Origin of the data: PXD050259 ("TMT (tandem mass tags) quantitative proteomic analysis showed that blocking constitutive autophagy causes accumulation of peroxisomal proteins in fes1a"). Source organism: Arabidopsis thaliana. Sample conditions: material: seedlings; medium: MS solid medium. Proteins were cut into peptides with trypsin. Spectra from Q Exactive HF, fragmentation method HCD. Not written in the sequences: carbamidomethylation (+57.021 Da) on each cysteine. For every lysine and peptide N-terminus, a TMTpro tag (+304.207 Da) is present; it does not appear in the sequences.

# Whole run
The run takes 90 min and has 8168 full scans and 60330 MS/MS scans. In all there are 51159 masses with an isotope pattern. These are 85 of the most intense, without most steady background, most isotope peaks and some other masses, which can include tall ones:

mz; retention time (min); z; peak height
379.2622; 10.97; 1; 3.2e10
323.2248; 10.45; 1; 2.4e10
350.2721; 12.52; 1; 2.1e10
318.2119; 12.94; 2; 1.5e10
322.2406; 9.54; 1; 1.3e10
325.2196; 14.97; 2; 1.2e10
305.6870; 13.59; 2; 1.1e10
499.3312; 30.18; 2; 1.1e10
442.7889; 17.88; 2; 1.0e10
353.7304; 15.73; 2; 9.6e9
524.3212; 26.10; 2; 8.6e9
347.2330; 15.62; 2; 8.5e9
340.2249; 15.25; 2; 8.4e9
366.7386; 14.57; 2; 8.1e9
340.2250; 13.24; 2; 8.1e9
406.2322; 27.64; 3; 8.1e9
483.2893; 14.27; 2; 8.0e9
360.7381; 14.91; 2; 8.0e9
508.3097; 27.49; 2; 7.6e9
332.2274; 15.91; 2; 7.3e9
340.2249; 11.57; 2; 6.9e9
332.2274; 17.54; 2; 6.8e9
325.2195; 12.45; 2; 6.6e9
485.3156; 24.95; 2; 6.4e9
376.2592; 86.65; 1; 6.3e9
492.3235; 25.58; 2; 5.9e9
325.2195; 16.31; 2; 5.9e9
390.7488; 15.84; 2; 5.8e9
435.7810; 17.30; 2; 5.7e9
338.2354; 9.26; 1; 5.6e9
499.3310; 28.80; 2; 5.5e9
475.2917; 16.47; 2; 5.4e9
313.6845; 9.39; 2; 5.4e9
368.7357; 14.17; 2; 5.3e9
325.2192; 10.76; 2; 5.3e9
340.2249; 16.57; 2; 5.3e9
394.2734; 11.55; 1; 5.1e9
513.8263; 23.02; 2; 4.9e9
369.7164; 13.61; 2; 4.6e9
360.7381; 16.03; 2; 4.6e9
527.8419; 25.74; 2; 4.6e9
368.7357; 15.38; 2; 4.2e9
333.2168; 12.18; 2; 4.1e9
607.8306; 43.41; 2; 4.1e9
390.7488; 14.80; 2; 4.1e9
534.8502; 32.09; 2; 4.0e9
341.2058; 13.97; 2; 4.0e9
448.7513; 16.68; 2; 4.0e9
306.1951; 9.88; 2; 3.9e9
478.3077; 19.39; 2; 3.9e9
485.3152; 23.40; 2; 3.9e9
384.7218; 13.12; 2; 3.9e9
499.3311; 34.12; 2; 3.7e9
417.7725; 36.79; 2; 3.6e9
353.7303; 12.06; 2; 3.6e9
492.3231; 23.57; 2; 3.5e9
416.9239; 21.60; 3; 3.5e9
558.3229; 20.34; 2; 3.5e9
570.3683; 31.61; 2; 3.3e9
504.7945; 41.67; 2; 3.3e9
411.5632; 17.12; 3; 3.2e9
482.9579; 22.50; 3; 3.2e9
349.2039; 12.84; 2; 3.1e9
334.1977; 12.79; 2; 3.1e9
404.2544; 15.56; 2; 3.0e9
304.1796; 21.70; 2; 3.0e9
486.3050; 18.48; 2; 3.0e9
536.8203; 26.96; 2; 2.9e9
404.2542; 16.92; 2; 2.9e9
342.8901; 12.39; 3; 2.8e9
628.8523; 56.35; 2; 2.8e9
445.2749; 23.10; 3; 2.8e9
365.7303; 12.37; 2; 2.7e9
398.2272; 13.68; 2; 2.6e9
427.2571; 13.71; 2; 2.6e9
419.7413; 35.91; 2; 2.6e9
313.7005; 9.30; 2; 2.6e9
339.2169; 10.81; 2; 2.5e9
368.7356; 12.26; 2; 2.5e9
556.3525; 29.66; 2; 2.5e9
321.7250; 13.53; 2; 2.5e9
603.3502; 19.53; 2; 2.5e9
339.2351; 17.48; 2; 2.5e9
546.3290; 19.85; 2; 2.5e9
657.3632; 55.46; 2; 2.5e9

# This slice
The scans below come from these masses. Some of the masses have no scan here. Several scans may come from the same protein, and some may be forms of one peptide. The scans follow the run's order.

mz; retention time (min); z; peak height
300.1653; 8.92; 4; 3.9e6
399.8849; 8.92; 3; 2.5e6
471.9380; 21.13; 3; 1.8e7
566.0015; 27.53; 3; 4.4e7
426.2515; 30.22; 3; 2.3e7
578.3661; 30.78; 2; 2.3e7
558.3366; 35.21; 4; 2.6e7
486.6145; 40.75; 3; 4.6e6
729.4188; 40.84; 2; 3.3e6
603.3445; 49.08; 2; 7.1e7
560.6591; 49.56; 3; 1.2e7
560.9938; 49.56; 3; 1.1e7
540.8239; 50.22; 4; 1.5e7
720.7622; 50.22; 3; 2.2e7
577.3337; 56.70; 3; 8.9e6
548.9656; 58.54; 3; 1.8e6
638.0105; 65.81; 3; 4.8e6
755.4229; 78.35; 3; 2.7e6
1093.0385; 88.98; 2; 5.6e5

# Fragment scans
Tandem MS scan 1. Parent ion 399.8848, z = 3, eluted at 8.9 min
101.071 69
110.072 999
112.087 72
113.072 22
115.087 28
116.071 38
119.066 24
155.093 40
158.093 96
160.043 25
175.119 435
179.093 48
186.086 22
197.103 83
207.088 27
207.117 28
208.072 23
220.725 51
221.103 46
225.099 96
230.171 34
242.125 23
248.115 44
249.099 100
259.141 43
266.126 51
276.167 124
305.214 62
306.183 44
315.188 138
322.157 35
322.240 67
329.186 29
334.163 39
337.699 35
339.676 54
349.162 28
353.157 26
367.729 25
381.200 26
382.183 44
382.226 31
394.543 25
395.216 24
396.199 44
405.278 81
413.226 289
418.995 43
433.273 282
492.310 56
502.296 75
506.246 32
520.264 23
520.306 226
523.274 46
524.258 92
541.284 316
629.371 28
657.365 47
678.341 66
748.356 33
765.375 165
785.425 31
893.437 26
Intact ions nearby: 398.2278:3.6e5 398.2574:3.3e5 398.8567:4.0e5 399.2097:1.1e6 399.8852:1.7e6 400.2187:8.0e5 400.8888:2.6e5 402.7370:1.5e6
Peak identities:
mz,ion
110.072,Imm-H
175.119,y1
541.284,y4
413.226,y3
433.273,b1
520.306,b2
765.375,y6
276.167,y2
225.099,int. SH
158.093,y1-NH3
524.258,y4-NH3
197.103,int. SH-CO
405.278,a1
502.296,b2-H2O
112.087,Imm-R-NH3
101.071,Imm-Q
678.341,y5
305.214,tag ion
492.310,a2
339.676,y5^2+
266.126,int. HQ
657.365,b3
523.274,y4-H2O
396.199,y3-NH3
259.141,y2-NH3
748.356,y6-NH3
785.425,b4
329.186,b3^2+
629.371,a3
207.117,y3^2+
207.088,int. SH-H2O
353.157,int. SHQ
395.216,y3-H2O
Candidate peptides:
* QSHQHTR, confident, 99%

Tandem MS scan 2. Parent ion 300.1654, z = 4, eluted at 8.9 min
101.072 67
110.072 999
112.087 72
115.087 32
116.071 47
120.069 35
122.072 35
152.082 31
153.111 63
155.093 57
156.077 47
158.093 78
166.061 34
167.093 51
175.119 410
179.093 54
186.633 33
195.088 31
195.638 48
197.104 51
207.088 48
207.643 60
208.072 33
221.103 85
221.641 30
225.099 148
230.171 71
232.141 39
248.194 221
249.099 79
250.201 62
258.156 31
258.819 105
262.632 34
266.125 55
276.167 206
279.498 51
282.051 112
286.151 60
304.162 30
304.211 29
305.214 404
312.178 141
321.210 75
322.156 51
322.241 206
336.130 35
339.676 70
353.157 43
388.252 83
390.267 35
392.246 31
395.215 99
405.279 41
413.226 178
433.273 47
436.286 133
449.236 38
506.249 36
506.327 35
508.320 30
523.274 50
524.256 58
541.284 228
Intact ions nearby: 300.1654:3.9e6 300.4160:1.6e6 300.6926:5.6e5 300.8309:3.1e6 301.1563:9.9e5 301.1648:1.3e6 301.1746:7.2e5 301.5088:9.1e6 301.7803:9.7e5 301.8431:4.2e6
Same neutral mass as scan 1, in a different charge state and at about the same time. Recurring here: that scan's b1, y1, y2, y3, y4 and y5^2+.
Peak identities:
mz,ion
110.072,Imm-H
175.119,y1
305.214,tag ion
541.284,y4
276.167,y2
413.226,y3
225.099,int. SH
395.215,y3-H2O
158.093,y1-NH3
112.087,Imm-R-NH3
339.676,y5^2+
101.072,Imm-Q
524.256,y4-NH3
266.125,int. HQ
197.104,int. SH-CO
523.274,y4-H2O
207.088,int. SH-H2O
433.273,b1
353.157,int. SHQ
405.279,a1
262.632,y4-NH3^2+
258.156,y2-H2O
Candidate peptides:
* QSHQHTR, confident, 99%

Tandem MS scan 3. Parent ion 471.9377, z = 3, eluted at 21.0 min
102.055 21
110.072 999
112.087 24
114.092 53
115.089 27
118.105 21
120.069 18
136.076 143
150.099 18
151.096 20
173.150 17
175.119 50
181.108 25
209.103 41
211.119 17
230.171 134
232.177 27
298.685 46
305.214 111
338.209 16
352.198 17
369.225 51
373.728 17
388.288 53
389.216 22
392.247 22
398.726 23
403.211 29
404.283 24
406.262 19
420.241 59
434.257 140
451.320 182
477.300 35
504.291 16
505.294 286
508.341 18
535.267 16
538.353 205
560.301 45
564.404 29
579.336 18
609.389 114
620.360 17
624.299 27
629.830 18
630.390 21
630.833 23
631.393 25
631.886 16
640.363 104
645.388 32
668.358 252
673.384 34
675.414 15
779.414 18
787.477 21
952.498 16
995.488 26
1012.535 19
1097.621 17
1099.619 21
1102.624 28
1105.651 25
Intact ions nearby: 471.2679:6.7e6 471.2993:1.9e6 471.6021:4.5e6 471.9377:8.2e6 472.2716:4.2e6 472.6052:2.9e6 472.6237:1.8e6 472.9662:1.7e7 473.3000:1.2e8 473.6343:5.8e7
Peak identities:
mz,ion
110.072,Imm-H
505.294,b2
668.358,b3
538.353,y2
451.320,y1
136.076,Imm-Y
434.257,b1
609.389,y3
305.214,tag ion
640.363,a3
209.103,int. HA
477.300,a2
403.211,b4^2+
181.108,int. HA-CO
102.055,Imm-E
406.262,a1
373.728,y4^2+
Candidate peptides:
* EAYHASK, confident, 99%

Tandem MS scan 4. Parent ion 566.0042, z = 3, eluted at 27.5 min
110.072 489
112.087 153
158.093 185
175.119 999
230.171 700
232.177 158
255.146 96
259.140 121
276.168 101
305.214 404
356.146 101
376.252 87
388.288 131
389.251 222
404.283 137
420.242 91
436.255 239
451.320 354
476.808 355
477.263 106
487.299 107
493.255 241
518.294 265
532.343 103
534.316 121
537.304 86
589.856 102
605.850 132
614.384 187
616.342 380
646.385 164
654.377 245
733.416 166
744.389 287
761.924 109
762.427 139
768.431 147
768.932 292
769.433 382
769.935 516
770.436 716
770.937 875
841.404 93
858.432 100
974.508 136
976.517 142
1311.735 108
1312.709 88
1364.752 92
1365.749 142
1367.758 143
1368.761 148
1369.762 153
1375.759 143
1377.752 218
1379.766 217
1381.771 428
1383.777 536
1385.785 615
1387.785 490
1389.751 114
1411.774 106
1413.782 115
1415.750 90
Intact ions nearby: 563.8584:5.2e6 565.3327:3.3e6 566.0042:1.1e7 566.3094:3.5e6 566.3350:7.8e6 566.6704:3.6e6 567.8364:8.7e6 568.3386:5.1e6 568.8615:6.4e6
Peak identities:
mz,ion
175.119,y1
305.214,tag ion
476.808,b3^2+
744.389,y6
518.294,y4
654.377,b6^2+
389.251,y3
158.093,y1-NH3
112.087,Imm-R-NH3
259.140,y2-NH3
589.856,b5^2+
276.168,y2
858.432,y7
841.404,y7-NH3
Candidate peptides:
* TKNPEEITR, confident, 99%

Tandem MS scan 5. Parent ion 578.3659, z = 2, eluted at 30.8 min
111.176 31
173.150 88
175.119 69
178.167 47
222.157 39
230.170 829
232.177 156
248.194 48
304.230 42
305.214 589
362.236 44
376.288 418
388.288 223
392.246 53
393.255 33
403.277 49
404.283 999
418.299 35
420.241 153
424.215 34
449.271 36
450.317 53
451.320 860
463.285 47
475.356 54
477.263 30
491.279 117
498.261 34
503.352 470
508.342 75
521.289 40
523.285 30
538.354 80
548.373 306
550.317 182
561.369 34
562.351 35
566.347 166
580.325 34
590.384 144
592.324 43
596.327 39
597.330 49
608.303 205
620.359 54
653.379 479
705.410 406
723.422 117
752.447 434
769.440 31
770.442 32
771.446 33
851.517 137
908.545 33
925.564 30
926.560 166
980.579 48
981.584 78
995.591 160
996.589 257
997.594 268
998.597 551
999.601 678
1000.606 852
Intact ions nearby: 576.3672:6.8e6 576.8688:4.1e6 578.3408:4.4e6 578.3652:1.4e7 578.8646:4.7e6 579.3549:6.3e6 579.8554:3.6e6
Peak identities: no assignments
Candidate peptides: no peptide assigned

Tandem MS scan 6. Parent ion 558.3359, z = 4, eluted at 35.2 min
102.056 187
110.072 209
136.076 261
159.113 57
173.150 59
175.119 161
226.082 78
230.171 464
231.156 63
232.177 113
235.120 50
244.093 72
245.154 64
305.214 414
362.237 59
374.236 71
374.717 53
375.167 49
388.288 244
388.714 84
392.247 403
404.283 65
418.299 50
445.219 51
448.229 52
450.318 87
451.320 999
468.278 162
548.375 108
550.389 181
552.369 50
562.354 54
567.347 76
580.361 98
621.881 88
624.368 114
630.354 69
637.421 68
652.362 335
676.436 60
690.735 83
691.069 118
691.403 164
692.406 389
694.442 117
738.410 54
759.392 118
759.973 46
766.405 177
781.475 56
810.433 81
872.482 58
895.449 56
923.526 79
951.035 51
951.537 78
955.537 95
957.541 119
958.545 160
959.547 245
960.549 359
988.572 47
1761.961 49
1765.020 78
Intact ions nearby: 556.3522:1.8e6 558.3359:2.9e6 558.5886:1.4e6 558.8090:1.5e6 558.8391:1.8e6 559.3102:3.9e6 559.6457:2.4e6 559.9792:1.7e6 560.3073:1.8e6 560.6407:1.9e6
Peak identities:
mz,ion
451.320,y1
305.214,tag ion
102.056,Imm-E
759.392,b4-NH3
580.361,y2
621.881,y5^2+
388.714,b4^2+
630.354,b3-NH3
362.237,b1
872.482,b5-NH3
562.354,y2-H2O
988.572,b6
Candidate peptides:
* GREELVTEKEK, confident, 99%

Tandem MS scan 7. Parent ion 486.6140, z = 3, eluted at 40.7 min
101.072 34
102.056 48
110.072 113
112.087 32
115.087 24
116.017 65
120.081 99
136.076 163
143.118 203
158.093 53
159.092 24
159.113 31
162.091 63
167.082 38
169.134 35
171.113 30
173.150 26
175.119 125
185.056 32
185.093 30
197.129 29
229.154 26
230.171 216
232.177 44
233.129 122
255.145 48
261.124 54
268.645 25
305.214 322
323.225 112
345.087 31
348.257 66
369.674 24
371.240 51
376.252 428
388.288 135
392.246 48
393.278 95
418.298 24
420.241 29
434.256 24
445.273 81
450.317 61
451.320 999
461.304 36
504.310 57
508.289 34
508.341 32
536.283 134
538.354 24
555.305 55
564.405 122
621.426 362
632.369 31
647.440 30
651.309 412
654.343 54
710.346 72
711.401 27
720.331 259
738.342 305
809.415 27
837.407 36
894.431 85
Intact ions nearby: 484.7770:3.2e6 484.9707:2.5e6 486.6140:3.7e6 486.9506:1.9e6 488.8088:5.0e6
Peak identities:
mz,ion
451.320,y1
376.252,b1
651.309,b3
621.426,y3
305.214,tag ion
738.342,b4
720.331,b4-H2O
143.118,int. GI-CO
536.283,b2
564.405,y2
894.431,b6
710.346,a4
348.257,a1
837.407,b5
508.289,a2
171.113,int. GI
809.415,a5
Candidate peptides:
* ACDSVGIK, confident, 99%

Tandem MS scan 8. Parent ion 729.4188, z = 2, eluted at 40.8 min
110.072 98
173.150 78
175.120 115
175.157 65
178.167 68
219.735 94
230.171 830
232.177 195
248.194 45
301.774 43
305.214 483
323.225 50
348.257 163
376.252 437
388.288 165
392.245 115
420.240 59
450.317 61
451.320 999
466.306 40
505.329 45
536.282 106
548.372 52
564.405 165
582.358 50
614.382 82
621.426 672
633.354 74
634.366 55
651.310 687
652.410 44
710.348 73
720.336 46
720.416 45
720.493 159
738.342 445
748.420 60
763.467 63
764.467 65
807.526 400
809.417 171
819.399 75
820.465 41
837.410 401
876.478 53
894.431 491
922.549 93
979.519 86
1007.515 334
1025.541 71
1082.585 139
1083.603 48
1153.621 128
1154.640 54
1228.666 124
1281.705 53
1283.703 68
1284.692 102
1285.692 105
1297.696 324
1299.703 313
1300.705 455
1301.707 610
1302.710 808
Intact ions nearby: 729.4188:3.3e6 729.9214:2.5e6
The same neutral mass as scan 7, at another charge and at about the same time. Recurring here: scan 7's b2, b3, b4, b5, b6, y1, y2 and y3.
Peak identities:
mz,ion
451.320,y1
651.310,b3
621.426,y3
894.431,b6
305.214,tag ion
738.342,b4
376.252,b1
837.410,b5
807.526,y5
1007.515,b7
809.417,a5
564.405,y2
348.257,a1
720.493,y4
1082.585,y7
536.282,b2
922.549,y6
979.519,a7
819.399,b5-H2O
710.348,a4
720.336,b4-H2O
720.416,prec-H2O^2+
Candidate peptides:
* ACDSVGIK, confident, 99%

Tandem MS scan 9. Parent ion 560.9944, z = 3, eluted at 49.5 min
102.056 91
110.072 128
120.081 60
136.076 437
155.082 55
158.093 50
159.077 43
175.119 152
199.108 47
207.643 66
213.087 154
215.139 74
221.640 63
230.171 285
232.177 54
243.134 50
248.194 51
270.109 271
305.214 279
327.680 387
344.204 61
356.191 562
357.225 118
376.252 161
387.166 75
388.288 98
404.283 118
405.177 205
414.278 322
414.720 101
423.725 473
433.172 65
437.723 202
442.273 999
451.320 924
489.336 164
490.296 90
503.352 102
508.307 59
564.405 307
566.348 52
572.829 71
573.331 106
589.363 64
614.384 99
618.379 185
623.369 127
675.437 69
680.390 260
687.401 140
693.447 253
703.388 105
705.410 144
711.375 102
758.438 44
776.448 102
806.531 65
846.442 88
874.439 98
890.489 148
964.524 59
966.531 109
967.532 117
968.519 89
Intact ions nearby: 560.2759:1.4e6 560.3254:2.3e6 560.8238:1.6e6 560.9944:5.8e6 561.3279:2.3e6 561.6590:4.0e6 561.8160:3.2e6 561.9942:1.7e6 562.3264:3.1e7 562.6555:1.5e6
Peak identities:
mz,ion
442.273,b1
451.320,y1
356.191,b4^2+
136.076,Imm-Y
327.680,b3^2+
414.278,a1
564.405,y2
305.214,tag ion
270.109,int. PDG
693.447,y3
437.723,b5^2+
213.087,int. PD
110.072,Imm-H
711.375,b4
874.439,b5
102.056,Imm-E
846.442,a5
215.139,int. IE-CO
675.437,y3-H2O
806.531,y4
433.172,int. PDGY
221.640,b1^2+
243.134,int. IE
Candidate peptides:
* HPDGYIELK picked at isotope +1, confident, 99%

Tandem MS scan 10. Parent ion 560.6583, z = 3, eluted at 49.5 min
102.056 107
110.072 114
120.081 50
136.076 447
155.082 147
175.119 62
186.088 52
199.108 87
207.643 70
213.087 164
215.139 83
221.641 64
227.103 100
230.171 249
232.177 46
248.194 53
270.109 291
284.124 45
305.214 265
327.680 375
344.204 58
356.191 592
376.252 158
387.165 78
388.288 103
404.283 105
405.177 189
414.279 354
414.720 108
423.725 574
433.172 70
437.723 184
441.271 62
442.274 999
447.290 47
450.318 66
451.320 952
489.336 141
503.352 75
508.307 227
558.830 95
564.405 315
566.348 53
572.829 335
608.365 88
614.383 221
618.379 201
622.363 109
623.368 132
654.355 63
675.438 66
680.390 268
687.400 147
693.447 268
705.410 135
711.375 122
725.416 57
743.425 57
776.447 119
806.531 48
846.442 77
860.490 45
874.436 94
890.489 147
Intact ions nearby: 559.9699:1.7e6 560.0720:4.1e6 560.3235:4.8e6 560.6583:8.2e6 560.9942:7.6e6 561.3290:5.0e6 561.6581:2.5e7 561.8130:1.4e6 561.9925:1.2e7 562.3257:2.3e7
Peak identities:
mz,ion
442.274,b1
451.320,y1
356.191,b4^2+
136.076,Imm-Y
327.680,b3^2+
414.279,a1
564.405,y2
270.109,int. PDG
693.447,y3
305.214,tag ion
437.723,b5^2+
213.087,int. PD
711.375,b4
110.072,Imm-H
102.056,Imm-E
874.436,b5
846.442,a5
433.172,int. PDGY
675.438,y3-H2O
221.641,b1^2+
654.355,b3
806.531,y4
Candidate peptides:
* HPDGYIELK, confident, 99%

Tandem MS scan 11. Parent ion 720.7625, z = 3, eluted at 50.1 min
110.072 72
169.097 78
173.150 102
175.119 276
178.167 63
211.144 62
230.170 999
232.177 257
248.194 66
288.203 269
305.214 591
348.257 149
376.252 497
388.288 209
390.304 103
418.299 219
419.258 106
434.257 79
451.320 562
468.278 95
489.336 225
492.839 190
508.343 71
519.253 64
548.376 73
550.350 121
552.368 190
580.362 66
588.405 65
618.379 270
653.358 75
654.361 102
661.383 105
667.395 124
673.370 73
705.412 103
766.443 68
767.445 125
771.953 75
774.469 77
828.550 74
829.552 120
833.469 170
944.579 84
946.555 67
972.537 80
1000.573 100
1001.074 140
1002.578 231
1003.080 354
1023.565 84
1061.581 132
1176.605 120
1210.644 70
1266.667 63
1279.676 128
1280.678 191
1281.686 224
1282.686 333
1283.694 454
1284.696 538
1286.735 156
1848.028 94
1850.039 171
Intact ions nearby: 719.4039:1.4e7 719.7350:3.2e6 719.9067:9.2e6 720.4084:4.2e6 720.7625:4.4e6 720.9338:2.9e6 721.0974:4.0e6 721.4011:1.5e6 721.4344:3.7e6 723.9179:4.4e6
Peak identities:
mz,ion
305.214,tag ion
451.320,y1
376.252,b1
618.379,b3
489.336,b2
492.839,y3^2+
552.368,y2
833.469,b5
348.257,a1
1061.581,b7
550.350,y4^2+
1176.605,b8
705.412,b4
771.953,y8^2+
946.555,b6
Candidate peptides:
* ALESQIDDKTK, confident, 99%

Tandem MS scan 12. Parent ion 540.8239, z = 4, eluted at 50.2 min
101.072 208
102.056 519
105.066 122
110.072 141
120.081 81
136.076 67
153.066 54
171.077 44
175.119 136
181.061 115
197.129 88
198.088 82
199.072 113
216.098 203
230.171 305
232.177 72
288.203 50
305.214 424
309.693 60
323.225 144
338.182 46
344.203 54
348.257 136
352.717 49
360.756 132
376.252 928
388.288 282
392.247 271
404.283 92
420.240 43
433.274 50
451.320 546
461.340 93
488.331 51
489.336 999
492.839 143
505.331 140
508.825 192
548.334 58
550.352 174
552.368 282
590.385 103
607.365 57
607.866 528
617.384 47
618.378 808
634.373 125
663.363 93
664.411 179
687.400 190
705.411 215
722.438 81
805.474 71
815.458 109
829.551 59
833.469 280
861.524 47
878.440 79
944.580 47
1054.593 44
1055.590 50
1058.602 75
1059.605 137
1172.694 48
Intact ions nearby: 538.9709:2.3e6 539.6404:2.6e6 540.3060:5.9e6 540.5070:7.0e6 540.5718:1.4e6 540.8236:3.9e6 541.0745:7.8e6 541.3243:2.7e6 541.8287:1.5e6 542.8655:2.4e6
The same neutral mass as scan 11, at another charge and at about the same time. Recurring here: scan 11's b2, b3, b4, b5, y1, y2, y3^2+ and y4^2+.
Peak identities:
mz,ion
489.336,b2
376.252,b1
618.378,b3
451.320,y1
607.866,y5^2+
102.056,Imm-E
305.214,tag ion
552.368,y2
833.469,b5
705.411,b4
101.072,Imm-Q
216.098,int. SQ
687.400,b4-H2O
664.411,y6^2+
550.352,y4^2+
492.839,y3^2+
348.257,a1
815.458,b5-H2O
590.385,a3
461.340,a2
663.363,int. DDK
198.088,int. SQ-H2O
805.474,a5
548.334,int. DK
Candidate peptides:
* ALESQIDDKTK, confident, 99%

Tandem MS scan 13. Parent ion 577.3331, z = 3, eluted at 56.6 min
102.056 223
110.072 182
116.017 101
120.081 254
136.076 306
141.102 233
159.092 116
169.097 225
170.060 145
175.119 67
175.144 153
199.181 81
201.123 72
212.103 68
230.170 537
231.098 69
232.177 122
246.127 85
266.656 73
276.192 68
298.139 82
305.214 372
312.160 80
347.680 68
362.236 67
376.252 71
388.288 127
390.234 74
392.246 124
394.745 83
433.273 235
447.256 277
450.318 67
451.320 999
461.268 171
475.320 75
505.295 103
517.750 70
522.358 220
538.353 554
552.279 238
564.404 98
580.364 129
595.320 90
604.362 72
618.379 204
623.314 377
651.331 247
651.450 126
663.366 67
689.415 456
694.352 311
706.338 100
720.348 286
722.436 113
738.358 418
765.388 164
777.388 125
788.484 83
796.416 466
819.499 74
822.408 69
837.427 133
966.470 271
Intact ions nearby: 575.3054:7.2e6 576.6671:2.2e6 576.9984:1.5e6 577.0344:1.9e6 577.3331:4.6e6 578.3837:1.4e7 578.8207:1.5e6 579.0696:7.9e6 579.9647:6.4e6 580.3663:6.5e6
Peak identities:
mz,ion
451.320,y1
538.353,y2
738.358,b5
305.214,tag ion
720.348,b5-H2O
966.470,b7
651.331,b4
102.056,Imm-E
837.427,b6
362.236,b1
Candidate peptides:
* GSSDSVELLSK, confident, 99%

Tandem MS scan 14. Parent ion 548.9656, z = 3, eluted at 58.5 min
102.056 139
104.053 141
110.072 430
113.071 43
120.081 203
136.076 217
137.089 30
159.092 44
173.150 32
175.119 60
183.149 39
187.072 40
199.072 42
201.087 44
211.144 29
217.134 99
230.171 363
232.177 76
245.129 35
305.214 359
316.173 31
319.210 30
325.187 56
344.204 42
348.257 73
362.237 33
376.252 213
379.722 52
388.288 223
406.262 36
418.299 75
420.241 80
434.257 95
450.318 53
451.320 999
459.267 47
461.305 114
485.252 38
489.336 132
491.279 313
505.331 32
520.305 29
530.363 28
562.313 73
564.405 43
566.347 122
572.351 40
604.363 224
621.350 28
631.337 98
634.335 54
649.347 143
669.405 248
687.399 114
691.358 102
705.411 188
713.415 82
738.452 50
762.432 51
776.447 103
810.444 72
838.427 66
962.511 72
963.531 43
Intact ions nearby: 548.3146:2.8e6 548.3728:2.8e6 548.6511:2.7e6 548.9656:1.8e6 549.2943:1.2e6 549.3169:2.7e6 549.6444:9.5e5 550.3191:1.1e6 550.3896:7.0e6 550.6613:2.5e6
Peak identities:
mz,ion
110.072,Imm-H
305.214,tag ion
669.405,y6
120.081,Imm-F
691.358,b4
420.241,b1
838.427,b5
175.119,y1
634.335,b3
459.267,y4
572.351,y5
Candidate peptides:
* DVDGFHPLNIGR picked at isotope +1, probable, 90%

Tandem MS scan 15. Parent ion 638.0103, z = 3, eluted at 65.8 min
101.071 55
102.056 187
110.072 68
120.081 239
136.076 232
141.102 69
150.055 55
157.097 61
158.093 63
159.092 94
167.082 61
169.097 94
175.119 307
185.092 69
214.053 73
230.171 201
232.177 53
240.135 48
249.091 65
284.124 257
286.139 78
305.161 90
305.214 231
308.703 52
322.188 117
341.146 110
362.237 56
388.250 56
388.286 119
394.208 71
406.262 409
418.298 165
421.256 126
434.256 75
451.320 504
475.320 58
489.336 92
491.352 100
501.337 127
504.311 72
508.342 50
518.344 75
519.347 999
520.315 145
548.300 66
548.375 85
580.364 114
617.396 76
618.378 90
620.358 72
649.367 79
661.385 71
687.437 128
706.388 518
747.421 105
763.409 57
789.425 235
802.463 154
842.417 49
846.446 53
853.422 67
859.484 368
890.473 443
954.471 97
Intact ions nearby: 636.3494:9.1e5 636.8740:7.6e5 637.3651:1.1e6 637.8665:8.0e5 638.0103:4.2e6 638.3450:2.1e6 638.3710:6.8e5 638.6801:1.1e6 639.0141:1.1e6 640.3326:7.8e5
Peak identities:
mz,ion
519.347,b2
706.388,y6
890.473,y8-CH4SO
406.262,b1
859.484,b6
175.119,y1
284.124,int. PAD
120.081,Imm-F
789.425,y7-CH4SO
305.214,tag ion
102.056,Imm-E
802.463,b5
687.437,b4
501.337,b2-H2O
421.256,y3
322.188,y2
341.146,int. PADG
491.352,a2
954.471,y8
169.097,int. PA
305.161,y2-NH3
649.367,y5
286.139,int. GEV
141.102,int. PA-CO
853.422,y7
249.091,int. TM[+15.9949]
158.093,y1-NH3
157.097,int. GV
Candidate peptides:
* TLPADGVTM[+15.9949]GEVVFR, confident, 99%

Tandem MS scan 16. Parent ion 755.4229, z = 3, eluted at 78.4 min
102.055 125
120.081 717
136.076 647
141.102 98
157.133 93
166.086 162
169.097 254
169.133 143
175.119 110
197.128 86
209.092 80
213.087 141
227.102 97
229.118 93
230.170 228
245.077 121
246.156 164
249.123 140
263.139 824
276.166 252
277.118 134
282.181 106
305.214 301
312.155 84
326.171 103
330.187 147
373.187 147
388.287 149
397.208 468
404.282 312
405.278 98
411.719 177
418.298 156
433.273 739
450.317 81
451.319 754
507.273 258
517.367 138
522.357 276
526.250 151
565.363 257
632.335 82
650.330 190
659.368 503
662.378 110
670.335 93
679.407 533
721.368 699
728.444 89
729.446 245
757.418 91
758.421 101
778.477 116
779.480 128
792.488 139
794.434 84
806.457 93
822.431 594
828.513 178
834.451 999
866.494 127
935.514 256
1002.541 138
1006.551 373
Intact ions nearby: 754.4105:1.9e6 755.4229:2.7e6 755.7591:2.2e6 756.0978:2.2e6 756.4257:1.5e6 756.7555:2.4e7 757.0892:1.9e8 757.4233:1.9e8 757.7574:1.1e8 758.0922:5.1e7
Peak identities:
mz,ion
834.451,b5
451.319,y1
721.368,b4
679.407,y3
397.208,int. PALD
305.214,tag ion
565.363,y2
650.330,b3
526.250,int. PALDE
792.488,y4
1002.541,b7
102.055,Imm-E
662.378,y3-NH3
282.181,int. ALP
806.457,a5
Candidate peptides:
* ESEALPALDELLNNK, confident, 99%

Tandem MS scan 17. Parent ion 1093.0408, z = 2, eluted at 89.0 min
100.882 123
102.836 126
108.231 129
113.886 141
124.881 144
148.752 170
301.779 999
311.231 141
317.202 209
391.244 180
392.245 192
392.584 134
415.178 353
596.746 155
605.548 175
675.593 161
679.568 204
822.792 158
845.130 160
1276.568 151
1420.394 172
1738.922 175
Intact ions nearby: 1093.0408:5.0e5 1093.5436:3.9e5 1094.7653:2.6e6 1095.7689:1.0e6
Peak identities: no assignments
Candidate peptides: unidentified

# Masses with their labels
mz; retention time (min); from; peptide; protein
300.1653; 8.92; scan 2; QSHQHTR; AT2G24420 protein (Q9ZQ26)
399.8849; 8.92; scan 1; QSHQHTR; AT2G24420 protein (Q9ZQ26)
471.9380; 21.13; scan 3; EAYHASK; AT2G24420 protein (Q9ZQ26)
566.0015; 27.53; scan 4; TKNPEEITR; FOLD4
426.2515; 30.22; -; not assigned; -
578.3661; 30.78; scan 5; not assigned; -
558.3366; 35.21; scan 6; GREELVTEKEK; AT2G24420 protein (Q9ZQ26)
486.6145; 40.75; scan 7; ACDSVGIK; FOLD4
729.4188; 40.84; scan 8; ACDSVGIK; FOLD4
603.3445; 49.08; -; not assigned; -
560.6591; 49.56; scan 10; HPDGYIELK; AAE1
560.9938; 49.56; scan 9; HPDGYIELK picked at isotope +1; AAE1
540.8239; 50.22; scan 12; ALESQIDDKTK; AT2G24420 protein (Q9ZQ26)
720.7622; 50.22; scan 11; ALESQIDDKTK; AT2G24420 protein (Q9ZQ26)
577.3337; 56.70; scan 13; GSSDSVELLSK; AT2G24420 protein (Q9ZQ26)
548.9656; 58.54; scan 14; DVDGFHPLNIGR picked at isotope +1; FOLD4 (or a close relative)
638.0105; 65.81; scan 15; TLPADGVTM[+15.9949]GEVVFR; AAE1
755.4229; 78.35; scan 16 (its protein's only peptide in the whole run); ESEALPALDELLNNK; At4g26220 (rests on one peptide)
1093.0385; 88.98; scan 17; not assigned; -

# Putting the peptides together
- Scans 1, 2, 3, 6, 11, 12 and 13: 5 peptides of AT2G24420 protein (At2g24420, Q9ZQ26). These scans cover residues 55-65, 69-79, 102-112, 290-296 and 424-430 of its 440 residues.
- Scans 4, 7, 8 and 14: 3 peptides of Bifunctional protein FolD 4, chloroplastic (FOLD4, O65271). These scans cover residues 123-130, 185-196 and 261-269 of its 360 residues. 1 of the peptides could also come from a close relative.
- Scans 9, 10 and 15: 2 peptides of Butanoate--CoA ligase AAE1 (AAE1, F4HUK6). These scans cover residues 385-399 and 432-440 of its 556 residues.